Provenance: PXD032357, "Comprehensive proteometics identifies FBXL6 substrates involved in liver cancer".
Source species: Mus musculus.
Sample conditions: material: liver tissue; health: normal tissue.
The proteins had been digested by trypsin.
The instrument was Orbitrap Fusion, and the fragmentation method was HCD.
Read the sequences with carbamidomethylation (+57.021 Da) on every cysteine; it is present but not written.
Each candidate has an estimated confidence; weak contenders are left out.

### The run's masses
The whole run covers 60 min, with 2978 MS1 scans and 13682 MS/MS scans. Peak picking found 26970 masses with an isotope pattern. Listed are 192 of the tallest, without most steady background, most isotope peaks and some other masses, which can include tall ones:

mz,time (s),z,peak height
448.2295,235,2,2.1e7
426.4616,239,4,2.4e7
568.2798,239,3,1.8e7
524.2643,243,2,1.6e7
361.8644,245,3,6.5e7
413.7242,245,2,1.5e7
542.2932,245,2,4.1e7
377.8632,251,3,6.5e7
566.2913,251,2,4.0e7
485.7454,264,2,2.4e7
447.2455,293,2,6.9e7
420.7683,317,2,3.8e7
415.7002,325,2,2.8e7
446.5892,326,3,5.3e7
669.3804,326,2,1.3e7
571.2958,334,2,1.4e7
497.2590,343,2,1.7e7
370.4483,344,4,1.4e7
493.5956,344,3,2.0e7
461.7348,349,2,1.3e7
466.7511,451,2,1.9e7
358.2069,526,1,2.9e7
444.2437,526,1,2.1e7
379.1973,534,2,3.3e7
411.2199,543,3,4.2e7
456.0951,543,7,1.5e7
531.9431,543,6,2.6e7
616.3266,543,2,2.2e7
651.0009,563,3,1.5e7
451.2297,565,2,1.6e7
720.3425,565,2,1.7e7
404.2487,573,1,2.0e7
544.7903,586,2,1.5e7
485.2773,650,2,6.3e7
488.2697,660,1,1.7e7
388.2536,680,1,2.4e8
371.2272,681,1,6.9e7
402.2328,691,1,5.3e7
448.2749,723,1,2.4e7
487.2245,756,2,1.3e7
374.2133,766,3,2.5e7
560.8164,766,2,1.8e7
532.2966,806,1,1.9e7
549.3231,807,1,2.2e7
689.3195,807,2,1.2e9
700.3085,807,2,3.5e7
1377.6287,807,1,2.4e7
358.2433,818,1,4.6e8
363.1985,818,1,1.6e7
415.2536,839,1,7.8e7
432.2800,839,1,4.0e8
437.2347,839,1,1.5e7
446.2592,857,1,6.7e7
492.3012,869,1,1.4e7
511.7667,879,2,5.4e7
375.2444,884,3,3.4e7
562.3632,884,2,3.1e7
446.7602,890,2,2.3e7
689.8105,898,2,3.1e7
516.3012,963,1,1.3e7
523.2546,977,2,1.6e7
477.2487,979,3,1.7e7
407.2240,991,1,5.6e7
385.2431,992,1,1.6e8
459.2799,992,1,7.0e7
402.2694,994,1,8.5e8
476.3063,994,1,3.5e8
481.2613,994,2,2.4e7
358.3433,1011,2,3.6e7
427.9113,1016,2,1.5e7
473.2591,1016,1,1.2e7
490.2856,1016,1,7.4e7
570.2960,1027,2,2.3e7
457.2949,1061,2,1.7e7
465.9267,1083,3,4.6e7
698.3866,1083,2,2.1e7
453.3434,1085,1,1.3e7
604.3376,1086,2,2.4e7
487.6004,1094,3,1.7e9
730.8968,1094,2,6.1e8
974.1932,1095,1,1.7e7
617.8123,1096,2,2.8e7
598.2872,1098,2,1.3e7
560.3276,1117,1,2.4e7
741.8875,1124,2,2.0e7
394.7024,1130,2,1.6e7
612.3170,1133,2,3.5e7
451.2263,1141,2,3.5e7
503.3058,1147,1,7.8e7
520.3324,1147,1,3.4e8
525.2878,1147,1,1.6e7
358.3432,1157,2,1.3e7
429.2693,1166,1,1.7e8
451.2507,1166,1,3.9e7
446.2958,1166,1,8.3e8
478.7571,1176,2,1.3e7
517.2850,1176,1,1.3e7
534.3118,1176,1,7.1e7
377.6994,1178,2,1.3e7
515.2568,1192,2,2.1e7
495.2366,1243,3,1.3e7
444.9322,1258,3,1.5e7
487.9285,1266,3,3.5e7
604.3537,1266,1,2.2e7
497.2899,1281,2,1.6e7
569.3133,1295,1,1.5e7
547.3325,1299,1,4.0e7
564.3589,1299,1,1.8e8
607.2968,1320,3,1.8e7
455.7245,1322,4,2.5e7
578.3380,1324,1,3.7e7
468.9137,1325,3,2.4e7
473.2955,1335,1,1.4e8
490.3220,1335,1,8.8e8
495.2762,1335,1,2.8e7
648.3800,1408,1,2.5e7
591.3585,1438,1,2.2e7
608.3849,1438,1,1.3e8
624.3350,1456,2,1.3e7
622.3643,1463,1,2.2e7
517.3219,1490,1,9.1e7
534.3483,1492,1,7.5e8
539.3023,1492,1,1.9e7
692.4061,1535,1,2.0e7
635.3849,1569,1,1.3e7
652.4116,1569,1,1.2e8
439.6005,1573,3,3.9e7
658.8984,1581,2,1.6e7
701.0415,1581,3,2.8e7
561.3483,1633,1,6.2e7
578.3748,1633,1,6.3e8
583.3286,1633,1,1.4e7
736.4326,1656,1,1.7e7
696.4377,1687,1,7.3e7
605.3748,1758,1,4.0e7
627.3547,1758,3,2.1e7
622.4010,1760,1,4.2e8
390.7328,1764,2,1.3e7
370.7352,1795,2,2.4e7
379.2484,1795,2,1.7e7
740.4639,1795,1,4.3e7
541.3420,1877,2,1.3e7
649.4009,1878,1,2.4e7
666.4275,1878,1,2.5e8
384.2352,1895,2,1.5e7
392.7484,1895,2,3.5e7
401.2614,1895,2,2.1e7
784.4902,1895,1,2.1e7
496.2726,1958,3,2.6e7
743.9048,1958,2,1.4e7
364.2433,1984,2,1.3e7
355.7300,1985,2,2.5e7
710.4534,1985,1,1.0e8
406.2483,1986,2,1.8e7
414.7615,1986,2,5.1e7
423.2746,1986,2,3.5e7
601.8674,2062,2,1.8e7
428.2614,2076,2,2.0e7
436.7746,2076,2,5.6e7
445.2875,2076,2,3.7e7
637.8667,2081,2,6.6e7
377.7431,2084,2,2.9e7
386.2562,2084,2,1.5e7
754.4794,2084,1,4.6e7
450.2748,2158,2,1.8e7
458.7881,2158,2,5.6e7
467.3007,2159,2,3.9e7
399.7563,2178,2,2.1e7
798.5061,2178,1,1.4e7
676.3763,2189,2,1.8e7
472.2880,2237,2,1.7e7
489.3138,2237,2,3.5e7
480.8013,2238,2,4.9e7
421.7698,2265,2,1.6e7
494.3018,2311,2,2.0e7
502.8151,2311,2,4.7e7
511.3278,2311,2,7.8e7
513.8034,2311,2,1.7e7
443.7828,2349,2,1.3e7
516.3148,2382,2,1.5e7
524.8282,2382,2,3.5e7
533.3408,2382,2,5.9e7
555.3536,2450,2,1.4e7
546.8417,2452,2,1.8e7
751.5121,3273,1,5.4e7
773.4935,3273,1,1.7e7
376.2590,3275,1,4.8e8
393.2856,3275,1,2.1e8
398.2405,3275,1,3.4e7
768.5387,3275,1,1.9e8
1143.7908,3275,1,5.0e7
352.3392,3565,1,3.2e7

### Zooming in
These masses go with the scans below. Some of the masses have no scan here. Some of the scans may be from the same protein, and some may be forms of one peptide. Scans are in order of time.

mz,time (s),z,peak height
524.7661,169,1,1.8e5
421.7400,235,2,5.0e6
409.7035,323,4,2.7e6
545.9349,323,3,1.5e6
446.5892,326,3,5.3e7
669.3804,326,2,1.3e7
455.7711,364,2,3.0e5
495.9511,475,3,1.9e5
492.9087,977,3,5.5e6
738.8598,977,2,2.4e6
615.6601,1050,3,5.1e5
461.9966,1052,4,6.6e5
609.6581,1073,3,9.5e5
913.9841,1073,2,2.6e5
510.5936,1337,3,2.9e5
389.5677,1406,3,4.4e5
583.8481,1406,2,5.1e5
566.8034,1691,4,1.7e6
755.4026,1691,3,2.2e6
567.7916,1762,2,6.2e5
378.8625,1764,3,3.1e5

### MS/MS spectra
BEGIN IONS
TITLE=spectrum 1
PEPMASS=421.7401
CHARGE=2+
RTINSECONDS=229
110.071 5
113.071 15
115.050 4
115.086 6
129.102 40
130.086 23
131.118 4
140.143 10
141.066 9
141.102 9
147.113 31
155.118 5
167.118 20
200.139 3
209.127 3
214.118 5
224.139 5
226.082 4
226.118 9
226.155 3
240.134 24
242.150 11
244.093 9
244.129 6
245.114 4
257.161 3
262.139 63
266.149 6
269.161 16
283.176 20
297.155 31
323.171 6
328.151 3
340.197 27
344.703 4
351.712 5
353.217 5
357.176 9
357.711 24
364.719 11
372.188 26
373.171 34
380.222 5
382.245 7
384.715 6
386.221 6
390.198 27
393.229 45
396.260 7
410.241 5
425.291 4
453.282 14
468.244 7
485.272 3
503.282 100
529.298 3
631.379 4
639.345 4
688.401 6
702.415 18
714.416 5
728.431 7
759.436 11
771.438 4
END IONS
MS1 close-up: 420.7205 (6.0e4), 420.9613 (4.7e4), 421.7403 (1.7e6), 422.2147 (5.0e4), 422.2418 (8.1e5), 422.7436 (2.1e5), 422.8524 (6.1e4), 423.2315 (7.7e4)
Fragment assignments:
129.102: y1-18
130.086: y1-17
147.113: y1
226.118: b2-17
226.155: internal KP
242.150: internal IQ
244.093: internal QD
244.129: y2-18
245.114: y2-17
262.139: y2
323.171: b3-17
340.197: b3
357.176: internal IQD
364.719: y6^2+
372.188: y3-18
373.171: y3-17
390.198: y3
453.282: b4
485.272: y4-18
503.282: y4
728.431: y6
Peptide: NKPIQDK
Posterior probability: 35%
Could also be: KNPIQDK (35%)
The order of two neighbouring residues is in doubt.

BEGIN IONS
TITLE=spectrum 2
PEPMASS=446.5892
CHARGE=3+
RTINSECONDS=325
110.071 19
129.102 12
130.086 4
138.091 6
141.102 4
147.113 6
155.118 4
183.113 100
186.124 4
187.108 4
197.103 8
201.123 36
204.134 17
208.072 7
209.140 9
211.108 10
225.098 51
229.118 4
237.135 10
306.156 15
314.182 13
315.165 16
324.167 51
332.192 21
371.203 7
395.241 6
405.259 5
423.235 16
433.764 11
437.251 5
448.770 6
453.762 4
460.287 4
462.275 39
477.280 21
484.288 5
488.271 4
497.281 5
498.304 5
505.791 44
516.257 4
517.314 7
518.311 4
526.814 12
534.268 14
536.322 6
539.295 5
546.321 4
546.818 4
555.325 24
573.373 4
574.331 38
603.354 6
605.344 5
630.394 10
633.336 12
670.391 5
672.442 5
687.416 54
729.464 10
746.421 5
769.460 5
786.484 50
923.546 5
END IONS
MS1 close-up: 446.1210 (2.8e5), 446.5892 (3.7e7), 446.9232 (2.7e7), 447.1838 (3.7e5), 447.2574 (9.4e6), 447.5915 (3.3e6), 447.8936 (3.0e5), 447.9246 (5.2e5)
Fragment assignments:
110.071: imm H
129.102: y1-18
130.086: y1-17
147.113: y1
186.124: y2-18
187.108: y2-17
197.103: internal SH-28
201.123: a2
204.134: y2
209.140: internal HV-28
211.108: b2-18
225.098: internal SH
229.118: b2
237.135: internal HV
306.156: internal VSH-18
314.182: y3-18
315.165: y3-17
324.167: internal VSH
332.192: y3
371.203: internal K[GG]Q
423.235: internal VVSH
437.251: internal SHVI
453.762: y7-17^2+
462.275: y7^2+
484.288: internal IK[GG]Q
497.281: y8-17^2+
505.791: y8^2+
534.268: b5-18
546.321: y9-18^2+
546.818: y9-18^2+ M+1
555.325: y9^2+
574.331: y4
633.336: b6-18
670.391: y5-17
687.416: y5
746.421: b7-18
769.460: y6-17
786.484: y6
923.546: y7
Peptide: EVVSHVIK[GG]QGK
Posterior probability: 99%

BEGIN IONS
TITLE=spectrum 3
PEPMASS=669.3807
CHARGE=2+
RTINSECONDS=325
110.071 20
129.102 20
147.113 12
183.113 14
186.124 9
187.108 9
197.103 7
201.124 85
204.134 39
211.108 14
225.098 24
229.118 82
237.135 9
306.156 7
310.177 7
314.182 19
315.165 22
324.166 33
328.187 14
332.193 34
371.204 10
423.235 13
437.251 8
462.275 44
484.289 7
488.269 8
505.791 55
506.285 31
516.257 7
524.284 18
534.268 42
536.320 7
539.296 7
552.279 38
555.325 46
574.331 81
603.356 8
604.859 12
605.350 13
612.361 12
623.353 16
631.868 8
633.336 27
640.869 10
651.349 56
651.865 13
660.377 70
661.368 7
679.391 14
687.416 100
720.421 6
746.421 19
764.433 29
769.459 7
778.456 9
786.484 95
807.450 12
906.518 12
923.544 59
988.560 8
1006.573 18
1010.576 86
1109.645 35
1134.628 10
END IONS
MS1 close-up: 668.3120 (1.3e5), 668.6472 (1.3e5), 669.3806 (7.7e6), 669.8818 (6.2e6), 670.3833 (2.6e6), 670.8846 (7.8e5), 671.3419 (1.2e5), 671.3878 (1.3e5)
Same neutral mass as scan 2, at another charge and at about the same time. The peaks in common include scan 2's y3, y4, y5, y6, y7, y7^2+, y8^2+ and y9^2+.
Fragment assignments:
110.071: imm H
129.102: y1-18
147.113: y1
186.124: y2-18
187.108: y2-17
197.103: internal SH-28
201.124: a2
204.134: y2
211.108: b2-18
225.098: internal SH
229.118: b2
237.135: internal HV
306.156: internal VSH-18
310.177: b3-18
314.182: y3-18
315.165: y3-17
324.166: internal VSH
328.187: b3
332.193: y3
371.204: internal K[GG]Q
423.235: internal VVSH
437.251: internal SHVI
462.275: y7^2+
484.289: internal IK[GG]Q
505.791: y8^2+
524.284: a5
534.268: b5-18
552.279: b5
555.325: y9^2+
574.331: y4
604.859: y10^2+
623.353: a6
633.336: b6-18
651.349: b6
660.377: prec-18^2+
687.416: y5
746.421: b7-18
764.433: b7
769.459: y6-17
786.484: y6
906.518: y7-17
923.544: y7
988.560: b8-18
1006.573: b8
1010.576: y8
1109.645: y9
1134.628: b9
Peptide: EVVSHVIK[GG]QGK
Posterior probability: 99%

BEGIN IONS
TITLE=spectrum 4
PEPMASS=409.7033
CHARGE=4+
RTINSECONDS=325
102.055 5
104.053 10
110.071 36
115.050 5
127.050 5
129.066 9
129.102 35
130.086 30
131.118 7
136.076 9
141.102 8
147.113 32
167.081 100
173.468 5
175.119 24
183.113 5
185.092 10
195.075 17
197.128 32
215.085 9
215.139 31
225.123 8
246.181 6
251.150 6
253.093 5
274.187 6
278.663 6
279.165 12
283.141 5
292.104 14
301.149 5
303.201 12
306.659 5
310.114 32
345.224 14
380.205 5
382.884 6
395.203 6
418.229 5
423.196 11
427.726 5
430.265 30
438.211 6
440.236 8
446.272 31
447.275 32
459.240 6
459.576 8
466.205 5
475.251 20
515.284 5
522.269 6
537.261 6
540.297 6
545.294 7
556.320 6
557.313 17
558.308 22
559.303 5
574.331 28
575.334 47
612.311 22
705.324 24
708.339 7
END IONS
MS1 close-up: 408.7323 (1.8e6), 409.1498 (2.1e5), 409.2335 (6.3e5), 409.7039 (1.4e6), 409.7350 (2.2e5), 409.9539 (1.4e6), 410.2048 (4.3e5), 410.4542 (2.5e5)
Fragment assignments:
102.055: a1
104.053: imm M
110.071: imm H
129.102: y1-18
130.086: y1-17
147.113: y1
246.181: y2
303.201: y3
306.659: y6^2+
310.114: internal GDH
418.229: y4
423.196: internal GDHL
427.726: y7^2+
440.236: y11^3+
459.240: y12^3+
459.576: y12^3+ M+1
475.251: y5
612.311: y6
Peptide: EMGDHLVK[GG]HGDGVK
Posterior probability: 99%

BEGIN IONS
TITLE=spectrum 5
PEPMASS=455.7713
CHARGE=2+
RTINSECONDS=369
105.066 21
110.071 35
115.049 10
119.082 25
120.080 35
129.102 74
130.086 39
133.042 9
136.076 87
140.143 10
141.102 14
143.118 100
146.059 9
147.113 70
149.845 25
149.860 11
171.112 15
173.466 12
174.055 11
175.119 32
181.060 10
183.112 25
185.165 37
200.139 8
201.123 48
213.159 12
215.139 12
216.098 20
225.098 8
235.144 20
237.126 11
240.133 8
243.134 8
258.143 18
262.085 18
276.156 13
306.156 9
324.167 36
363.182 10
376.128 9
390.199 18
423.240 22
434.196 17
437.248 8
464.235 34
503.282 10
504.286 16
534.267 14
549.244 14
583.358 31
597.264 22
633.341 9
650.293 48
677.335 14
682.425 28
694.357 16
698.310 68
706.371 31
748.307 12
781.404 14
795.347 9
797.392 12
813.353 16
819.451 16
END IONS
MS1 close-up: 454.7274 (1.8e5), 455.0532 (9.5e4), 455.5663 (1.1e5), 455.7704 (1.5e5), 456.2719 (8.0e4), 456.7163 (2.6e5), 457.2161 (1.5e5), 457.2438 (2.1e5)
Compared with scan 3, the neutral mass is about 427.22 Da lighter. Recurring here: that scan's y1. Moved by the same mass: scan 3's y8 to 583.358 (y5 here), y9 to 682.425 (y6 here).
Fragment assignments:
110.071: imm H
129.102: y1-18
130.086: y1-17
147.113: y1
201.123: a2
534.267: b5-18
583.358: y5
633.341: b6-18
682.425: y6
Peptide: EVVSHVIK
Posterior probability: 90%
Likely also present: VYTGEMGR (2+), giving y1 175.119, y3 363.182, y5 549.244, y6 650.293, y7 813.353

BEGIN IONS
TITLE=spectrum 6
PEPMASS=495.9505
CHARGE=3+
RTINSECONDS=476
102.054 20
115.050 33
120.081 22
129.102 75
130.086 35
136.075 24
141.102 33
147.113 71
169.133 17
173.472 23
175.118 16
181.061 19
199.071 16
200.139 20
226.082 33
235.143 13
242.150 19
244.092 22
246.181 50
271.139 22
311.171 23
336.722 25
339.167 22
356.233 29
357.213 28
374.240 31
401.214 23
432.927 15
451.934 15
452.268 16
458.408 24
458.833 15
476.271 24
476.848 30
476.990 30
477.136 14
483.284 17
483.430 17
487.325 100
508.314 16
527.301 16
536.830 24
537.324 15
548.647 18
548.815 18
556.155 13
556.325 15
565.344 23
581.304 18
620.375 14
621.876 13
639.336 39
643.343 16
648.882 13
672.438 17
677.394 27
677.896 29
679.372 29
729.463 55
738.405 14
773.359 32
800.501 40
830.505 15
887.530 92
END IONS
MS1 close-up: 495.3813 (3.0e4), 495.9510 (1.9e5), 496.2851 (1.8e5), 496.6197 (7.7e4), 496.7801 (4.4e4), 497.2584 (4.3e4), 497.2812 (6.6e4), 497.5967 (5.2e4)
Fragment assignments:
102.054: a1
129.102: y1-18
130.086: y1-17
147.113: y1
226.082: b2-18
244.092: b2
246.181: y2
339.167: b3-18
357.213: y3-17
374.240: y3
401.214: internal K[GG]SA
487.325: y4
556.325: y8-18^2+
565.344: y8^2+
581.304: b4-18
621.876: y9^2+
729.463: y5
800.501: y6
887.530: y7
Peptide: ENLK[GG]SAK[GG]IQVK
Posterior probability: 90%

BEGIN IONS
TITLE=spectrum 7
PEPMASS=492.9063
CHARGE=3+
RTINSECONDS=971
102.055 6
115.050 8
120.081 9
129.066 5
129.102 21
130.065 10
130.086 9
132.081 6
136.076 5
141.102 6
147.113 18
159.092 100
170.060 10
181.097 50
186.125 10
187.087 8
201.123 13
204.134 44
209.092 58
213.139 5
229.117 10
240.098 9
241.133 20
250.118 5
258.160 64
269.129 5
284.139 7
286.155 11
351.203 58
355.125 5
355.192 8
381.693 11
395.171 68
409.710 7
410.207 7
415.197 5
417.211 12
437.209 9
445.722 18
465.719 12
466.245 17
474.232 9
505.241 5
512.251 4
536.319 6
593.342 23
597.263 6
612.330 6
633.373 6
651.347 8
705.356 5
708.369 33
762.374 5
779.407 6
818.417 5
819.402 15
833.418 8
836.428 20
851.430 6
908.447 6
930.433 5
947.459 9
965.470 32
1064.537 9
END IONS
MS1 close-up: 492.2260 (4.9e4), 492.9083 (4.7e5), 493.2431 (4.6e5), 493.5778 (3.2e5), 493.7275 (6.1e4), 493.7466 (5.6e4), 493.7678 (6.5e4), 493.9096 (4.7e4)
Fragment assignments:
102.055: a1
120.081: imm F
129.102: y1-18
130.086: y1-17
147.113: y1
159.092: imm W
186.125: y2-18
201.123: internal VE-28
204.134: y2
209.092: b2-18
229.117: internal VE
258.160: internal WV-28
284.139: internal PW
286.155: internal WV
351.203: y3
395.171: b3-18
409.710: y6-18^2+
410.207: y6-17^2+
415.197: internal WVE
474.232: y7-18^2+
505.241: internal DK[GG]F
512.251: b4
593.342: y4
708.369: y5
818.417: y6-18
819.402: y6-17
836.428: y6
947.459: y7-18
965.470: y7
1064.537: y8
Peptide: EPWVEQDK[GG]FGK
Posterior probability: 90%

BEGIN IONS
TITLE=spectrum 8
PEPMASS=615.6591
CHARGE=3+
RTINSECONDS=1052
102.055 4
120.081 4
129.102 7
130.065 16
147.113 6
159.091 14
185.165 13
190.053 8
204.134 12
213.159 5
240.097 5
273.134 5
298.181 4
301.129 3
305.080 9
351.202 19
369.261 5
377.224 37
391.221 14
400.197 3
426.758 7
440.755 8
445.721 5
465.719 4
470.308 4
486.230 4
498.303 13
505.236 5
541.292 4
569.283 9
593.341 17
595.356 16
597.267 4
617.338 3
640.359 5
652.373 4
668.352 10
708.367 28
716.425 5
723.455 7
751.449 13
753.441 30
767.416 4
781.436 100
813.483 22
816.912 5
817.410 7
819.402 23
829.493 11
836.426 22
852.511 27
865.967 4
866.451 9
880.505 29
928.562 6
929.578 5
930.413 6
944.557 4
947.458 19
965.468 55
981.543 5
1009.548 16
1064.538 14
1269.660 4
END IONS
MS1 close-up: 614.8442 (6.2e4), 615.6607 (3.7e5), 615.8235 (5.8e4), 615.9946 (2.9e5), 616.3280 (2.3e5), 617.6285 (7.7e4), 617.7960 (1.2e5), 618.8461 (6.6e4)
Against scan 7, the neutral mass is about 368.26 Da heavier. Shared peaks include scan 7's y1, y2, y3, y4, y5, y6, y7 and y8. Moved by the same mass: scan 7's b4 to 880.505 (b7 here).
Fragment assignments:
102.055: imm E
120.081: imm F
129.102: y1-18
147.113: y1
159.091: imm W
185.165: a2
204.134: y2
213.159: b2
298.181: b5^2+
351.202: y3
369.261: b3
391.221: b6^2+
440.755: b7^2+
470.308: a4
486.230: internal QDK[GG]
498.303: b4
569.283: internal REPW
593.341: y4
595.356: b5
708.367: y5
753.441: a6
781.436: b6
816.912: y12^2+
817.410: y12^2+ M+1
819.402: y6-17
836.426: y6
852.511: a7
866.451: y13^2+
880.505: b7
947.458: y7-18
965.468: y7
1009.548: b8
1064.538: y8
Peptide: IVREPWVEQDK[GG]FGK
Posterior probability: 99%

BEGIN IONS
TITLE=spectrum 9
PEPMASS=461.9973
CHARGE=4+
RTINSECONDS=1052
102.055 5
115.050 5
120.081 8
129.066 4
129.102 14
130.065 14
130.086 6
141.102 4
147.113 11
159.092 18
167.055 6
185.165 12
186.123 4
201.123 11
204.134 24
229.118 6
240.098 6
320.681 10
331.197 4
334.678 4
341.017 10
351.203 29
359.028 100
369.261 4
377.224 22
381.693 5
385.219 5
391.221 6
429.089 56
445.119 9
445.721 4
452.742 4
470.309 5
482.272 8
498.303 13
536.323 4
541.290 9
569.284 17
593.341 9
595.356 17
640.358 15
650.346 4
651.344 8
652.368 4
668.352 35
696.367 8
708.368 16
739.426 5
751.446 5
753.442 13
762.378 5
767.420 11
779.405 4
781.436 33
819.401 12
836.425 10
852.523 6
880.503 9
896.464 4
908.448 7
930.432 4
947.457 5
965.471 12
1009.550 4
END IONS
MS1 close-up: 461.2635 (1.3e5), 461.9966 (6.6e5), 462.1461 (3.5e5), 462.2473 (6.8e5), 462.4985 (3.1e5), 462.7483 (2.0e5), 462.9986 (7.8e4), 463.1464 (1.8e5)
Same neutral mass as scan 8, at another charge and at about the same time. The peaks in common include that scan's b8, y1, y2, y3, y4, y5, y6 and y7.
Fragment assignments:
102.055: imm E
120.081: imm F
129.102: y1-18
130.086: y1-17
147.113: y1
159.092: imm W
185.165: a2
186.123: y2-18
204.134: y2
351.203: y3
369.261: b3
385.219: internal VRE
391.221: b6^2+
470.309: a4
482.272: internal VREP
498.303: b4
569.284: internal REPW
593.341: y4
595.356: b5
708.368: y5
753.442: a6
781.436: b6
819.401: y6-17
836.425: y6
880.503: b7
947.457: y7-18
965.471: y7
1009.550: b8
Peptide: IVREPWVEQDK[GG]FGK
Posterior probability: 99%

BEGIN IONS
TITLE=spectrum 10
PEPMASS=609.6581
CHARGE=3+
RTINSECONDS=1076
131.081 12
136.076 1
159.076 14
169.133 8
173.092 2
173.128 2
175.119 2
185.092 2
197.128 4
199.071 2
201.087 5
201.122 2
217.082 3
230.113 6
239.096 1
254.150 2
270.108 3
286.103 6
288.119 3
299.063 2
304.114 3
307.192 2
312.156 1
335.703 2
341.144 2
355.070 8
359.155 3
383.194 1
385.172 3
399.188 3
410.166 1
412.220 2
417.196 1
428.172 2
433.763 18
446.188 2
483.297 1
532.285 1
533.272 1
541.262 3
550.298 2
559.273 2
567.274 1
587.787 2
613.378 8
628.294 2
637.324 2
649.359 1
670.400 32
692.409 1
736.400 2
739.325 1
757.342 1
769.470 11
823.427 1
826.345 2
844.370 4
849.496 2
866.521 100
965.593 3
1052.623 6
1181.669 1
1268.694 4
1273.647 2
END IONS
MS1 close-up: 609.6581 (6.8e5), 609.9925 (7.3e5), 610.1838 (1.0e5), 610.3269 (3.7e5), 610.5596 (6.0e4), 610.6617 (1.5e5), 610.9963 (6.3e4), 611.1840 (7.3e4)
Fragment assignments:
131.081: a2
159.076: b2
169.133: internal VP-28
173.092: internal AE-28
173.128: internal SI-28
175.119: y1
197.128: internal VP
199.071: internal ES-18
201.087: internal AE
201.122: internal SI
217.082: internal ES
230.113: b3
254.150: internal PVG
270.108: internal AES-18
286.103: internal SES-18
288.119: internal AES
304.114: internal SES
307.192: y4^2+
335.703: y5^2+
341.144: b4-18
359.155: b4
417.196: internal ESIS
433.763: y7^2+
446.188: b5
483.297: y8^2+
541.262: b6-18
559.273: b6
613.378: y4
628.294: b7-18
670.400: y5
692.409: internal PVGPK[GG]V
757.342: b8-18
769.470: y6
844.370: b9-18
849.496: y7-17
866.521: y7
965.593: y8
1052.623: y9
1181.669: y10
1268.694: y11
Peptide: SAAESISESVPVGPK[GG]VR
Posterior probability: 99%

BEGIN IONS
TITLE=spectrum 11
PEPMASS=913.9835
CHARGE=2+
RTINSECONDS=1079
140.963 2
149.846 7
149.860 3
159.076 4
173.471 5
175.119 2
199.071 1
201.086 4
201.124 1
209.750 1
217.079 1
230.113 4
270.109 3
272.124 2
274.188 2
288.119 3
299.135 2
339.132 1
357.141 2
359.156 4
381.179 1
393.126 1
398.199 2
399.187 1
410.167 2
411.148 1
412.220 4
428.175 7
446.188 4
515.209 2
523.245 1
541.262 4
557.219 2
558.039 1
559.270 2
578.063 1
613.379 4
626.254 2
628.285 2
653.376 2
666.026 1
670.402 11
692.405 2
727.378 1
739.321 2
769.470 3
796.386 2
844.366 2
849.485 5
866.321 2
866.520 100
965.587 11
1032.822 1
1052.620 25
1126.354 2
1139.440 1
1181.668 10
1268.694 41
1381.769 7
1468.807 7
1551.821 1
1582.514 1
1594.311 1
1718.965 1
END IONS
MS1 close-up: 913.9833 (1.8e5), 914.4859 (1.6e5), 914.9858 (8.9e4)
Same neutral mass as scan 10, at another charge and at about the same time. The peaks in common include that scan's y4, y5, y6, y7, y8, y9, y10 and y11.
Fragment assignments:
159.076: b2
175.119: y1
201.086: internal AE
201.124: internal SI
230.113: b3
270.109: internal AES-18
272.124: internal AAE
274.188: y2
288.119: internal AES
359.156: b4
428.175: b5-18
446.188: b5
541.262: b6-18
559.270: b6
613.379: y4
653.376: y5-17
670.402: y5
692.405: internal PVGPK[GG]V
769.470: y6
844.366: b9-18
866.520: y7
965.587: y8
1052.620: y9
1181.668: y10
1268.694: y11
1381.769: y12
1468.807: y13
Peptide: SAAESISESVPVGPK[GG]VR
Posterior probability: 99%

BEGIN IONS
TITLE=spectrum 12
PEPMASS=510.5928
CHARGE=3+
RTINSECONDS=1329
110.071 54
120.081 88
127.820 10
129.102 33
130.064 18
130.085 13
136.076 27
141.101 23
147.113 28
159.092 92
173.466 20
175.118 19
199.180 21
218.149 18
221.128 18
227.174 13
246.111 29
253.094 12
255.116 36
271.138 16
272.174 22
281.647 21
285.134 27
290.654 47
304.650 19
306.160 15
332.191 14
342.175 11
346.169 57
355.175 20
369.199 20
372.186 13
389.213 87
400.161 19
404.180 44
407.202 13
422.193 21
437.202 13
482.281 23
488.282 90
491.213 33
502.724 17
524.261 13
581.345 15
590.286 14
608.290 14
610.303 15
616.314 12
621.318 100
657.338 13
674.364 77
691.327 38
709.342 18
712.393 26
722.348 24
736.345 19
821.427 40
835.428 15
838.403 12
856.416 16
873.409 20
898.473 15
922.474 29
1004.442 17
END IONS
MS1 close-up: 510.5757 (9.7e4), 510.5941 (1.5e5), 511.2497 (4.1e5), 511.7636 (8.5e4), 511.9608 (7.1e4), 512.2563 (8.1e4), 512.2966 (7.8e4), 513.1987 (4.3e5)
Fragment assignments:
110.071: imm H
120.081: imm F
129.102: y1-18
130.085: y1-17
147.113: y1
159.092: imm W
218.149: y2
246.111: b4-18^2+
255.116: b4^2+
271.138: internal VGN
285.134: b2
304.650: b5^2+
332.191: y3
342.175: internal VGNA
346.169: b6-18^2+
355.175: b6^2+
372.186: y4-17
389.213: y4
404.180: b3-18
422.193: b3
488.282: y5
491.213: b4-18
590.286: b5-18
608.290: b5
657.338: y6-17
674.364: y6
691.327: b6-18
709.342: b6
821.427: y7
838.403: b7-18
856.416: b7
922.474: y8
Peptide: HFHSVTFWVGNAK
Posterior probability: 99%

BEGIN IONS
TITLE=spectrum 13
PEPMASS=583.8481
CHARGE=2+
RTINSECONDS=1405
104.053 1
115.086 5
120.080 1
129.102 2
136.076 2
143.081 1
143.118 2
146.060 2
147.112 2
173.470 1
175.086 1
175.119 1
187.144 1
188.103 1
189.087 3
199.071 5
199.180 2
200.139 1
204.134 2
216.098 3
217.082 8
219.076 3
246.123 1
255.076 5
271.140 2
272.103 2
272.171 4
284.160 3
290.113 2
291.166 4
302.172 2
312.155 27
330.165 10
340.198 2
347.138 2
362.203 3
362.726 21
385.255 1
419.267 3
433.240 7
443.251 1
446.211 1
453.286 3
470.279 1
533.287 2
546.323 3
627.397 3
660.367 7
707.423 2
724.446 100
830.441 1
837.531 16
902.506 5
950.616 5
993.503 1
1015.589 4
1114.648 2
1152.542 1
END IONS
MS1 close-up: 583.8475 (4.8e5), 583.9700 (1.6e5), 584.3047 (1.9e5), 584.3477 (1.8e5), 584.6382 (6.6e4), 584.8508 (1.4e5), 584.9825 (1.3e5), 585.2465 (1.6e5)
Fragment assignments:
175.119: y1
189.087: a2
199.071: b2-18
217.082: b2
272.171: y2
302.172: a3
312.155: b3-18
330.165: b3
340.198: internal PK[GG]
362.726: y5^2+
385.255: y3
419.267: y6^2+
443.251: b4
627.397: y4
707.423: y5-17
724.446: y5
837.531: y6
950.616: y7
Peptide: DTLLPK[GG]LPR
Posterior probability: 99%

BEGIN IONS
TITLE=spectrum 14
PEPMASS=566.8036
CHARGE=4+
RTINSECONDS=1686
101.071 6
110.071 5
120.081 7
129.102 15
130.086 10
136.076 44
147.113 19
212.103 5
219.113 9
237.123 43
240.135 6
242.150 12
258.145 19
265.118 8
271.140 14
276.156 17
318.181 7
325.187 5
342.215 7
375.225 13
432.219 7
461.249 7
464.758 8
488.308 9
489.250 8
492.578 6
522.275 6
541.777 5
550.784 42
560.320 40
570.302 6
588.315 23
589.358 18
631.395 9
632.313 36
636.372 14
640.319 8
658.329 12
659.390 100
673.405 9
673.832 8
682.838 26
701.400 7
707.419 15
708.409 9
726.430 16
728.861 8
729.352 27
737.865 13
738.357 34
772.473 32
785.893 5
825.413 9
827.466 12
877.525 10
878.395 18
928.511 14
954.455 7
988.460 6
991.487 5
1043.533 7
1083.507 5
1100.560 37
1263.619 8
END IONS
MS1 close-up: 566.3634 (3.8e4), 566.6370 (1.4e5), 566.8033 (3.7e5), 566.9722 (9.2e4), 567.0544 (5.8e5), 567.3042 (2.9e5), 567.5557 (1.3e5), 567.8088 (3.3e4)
Fragment assignments:
101.071: imm Q
110.071: imm H
120.081: imm F
129.102: y1-18
130.086: y1-17
136.076: imm Y
147.113: y1
219.113: internal FA
237.123: internal TY-28
242.150: internal LQ
258.145: y2-18
265.118: internal TY
276.156: y2
318.181: internal FAV
325.187: b2-17
342.215: b2
375.225: y3
461.249: internal K[GG]FA
464.758: y8^2+
488.308: y4
522.275: y9^2+
541.777: y10-18^2+
550.784: y10^2+
560.320: b4
589.358: y5
631.395: a5
632.313: y11^2+
659.390: b5
673.832: y12-18^2+
682.838: y12^2+
708.409: y6-18
737.865: y13-18^2+
738.357: y13-17^2+
772.473: b6
827.466: y7
928.511: y8
1043.533: y9
1100.560: y10
1263.619: y11
Peptide: VK[GG]FAVLQTYGDTTHTLVEK
Posterior probability: 99%

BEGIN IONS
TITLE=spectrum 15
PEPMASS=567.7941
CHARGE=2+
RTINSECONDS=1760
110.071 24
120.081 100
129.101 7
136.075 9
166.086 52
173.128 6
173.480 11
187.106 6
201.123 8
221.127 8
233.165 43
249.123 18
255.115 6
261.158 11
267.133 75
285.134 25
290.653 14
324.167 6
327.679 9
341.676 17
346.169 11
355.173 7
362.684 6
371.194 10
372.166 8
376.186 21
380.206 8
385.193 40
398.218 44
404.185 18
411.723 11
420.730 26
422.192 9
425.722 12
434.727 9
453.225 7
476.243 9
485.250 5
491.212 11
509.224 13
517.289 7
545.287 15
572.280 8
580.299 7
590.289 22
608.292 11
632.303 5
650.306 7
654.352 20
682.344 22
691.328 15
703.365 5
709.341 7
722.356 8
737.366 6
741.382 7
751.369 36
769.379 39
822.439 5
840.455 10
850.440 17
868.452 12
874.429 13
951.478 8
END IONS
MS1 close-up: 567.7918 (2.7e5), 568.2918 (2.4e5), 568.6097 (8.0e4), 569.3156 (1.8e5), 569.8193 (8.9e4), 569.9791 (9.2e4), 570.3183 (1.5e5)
Fragment assignments:
110.071: imm H
120.081: imm F
166.086: y1
173.128: internal VT-28
187.106: internal SV
201.123: internal VT
233.165: a2
249.123: y2-18
261.158: b2
267.133: y2
285.134: internal HF
324.167: internal HSV
341.676: b5^2+
372.166: internal FHS
376.186: b6-18^2+
380.206: b3-18
385.193: b6^2+
398.218: b3
422.192: internal HFH
425.722: b7-18^2+
434.727: b7^2+
476.243: b8-18^2+
485.250: b8^2+
509.224: internal HFHS
517.289: a4
545.287: b4
572.280: y5-18
590.289: y5
654.352: a5
682.344: b5
737.366: y6
741.382: a6
751.369: b6-18
769.379: b6
840.455: a7
850.440: b7-18
868.452: b7
874.429: y7
951.478: b8-18
Peptide: FLHFHSVTF
Posterior probability: 90%

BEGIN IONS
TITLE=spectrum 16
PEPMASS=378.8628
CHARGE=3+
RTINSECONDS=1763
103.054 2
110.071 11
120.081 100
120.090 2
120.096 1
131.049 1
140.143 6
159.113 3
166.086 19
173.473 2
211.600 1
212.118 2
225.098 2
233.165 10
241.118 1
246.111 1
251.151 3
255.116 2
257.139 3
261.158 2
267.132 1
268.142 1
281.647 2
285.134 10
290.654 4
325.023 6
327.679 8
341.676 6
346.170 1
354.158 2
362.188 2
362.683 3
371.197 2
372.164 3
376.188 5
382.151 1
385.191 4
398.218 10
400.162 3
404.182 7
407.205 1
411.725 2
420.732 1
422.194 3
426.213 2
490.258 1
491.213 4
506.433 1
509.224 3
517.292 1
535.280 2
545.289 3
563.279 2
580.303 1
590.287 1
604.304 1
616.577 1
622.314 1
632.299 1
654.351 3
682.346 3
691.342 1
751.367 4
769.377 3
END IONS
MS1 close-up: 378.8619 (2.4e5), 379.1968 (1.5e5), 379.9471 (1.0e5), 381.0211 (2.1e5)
Same neutral mass as scan 15, at another charge and at about the same time. The peaks in common include that scan's b4, b5, b5^2+, b6, b6^2+, y1, y2 and y5.
Fragment assignments:
110.071: imm H
120.081: imm F
166.086: y1
225.098: internal HS
233.165: a2
251.151: internal LH
257.139: internal HF-28
261.158: b2
267.132: y2
285.134: internal HF
341.676: b5^2+
354.158: internal FHS-18
372.164: internal FHS
376.188: b6-18^2+
385.191: b6^2+
398.218: b3
422.194: internal HFH
509.224: internal HFHS
517.292: a4
535.280: internal LHFH
545.289: b4
590.287: y5
654.351: a5
682.346: b5
751.367: b6-18
769.377: b6
Peptide: FLHFHSVTF
Posterior probability: 99%

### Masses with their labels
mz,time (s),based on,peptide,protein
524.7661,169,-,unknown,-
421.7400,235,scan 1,NKPIQDK (only a guess),-
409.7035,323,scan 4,EMGDHLVK[GG]HGDGVK,Hpd
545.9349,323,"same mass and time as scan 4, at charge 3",EMGDHLVK[GG]HGDGVK,Hpd
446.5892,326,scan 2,EVVSHVIK[GG]QGK,Hpd
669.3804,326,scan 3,EVVSHVIK[GG]QGK,Hpd
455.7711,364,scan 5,EVVSHVIK,Hpd
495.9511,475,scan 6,ENLK[GG]SAK[GG]IQVK,Hpd
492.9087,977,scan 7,EPWVEQDK[GG]FGK,Hpd
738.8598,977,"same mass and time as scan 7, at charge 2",EPWVEQDK[GG]FGK,Hpd
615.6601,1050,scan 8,IVREPWVEQDK[GG]FGK,Hpd
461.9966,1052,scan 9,IVREPWVEQDK[GG]FGK,Hpd
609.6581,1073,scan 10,SAAESISESVPVGPK[GG]VR,Usp5
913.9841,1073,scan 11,SAAESISESVPVGPK[GG]VR,Usp5
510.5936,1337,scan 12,HFHSVTFWVGNAK,Hpd
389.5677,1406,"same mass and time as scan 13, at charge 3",DTLLPK[GG]LPR,Hpd
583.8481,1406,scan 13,DTLLPK[GG]LPR,Hpd
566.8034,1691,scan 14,VK[GG]FAVLQTYGDTTHTLVEK,Hpd
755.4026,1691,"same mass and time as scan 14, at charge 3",VK[GG]FAVLQTYGDTTHTLVEK,Hpd
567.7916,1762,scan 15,FLHFHSVTF,Hpd
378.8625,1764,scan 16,FLHFHSVTF,Hpd

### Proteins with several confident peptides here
- Scans 2, 3, 4, 5, 6, 7, 8, 9, 12, 13, 14, 15 and 16: 10 peptides of 4-hydroxyphenylpyruvate dioxygenase (Hpd, P49429). These scans cover residues 16-30, 56-66, 81-94, 117-149, 167-175 and 301-311 of its 393 residues.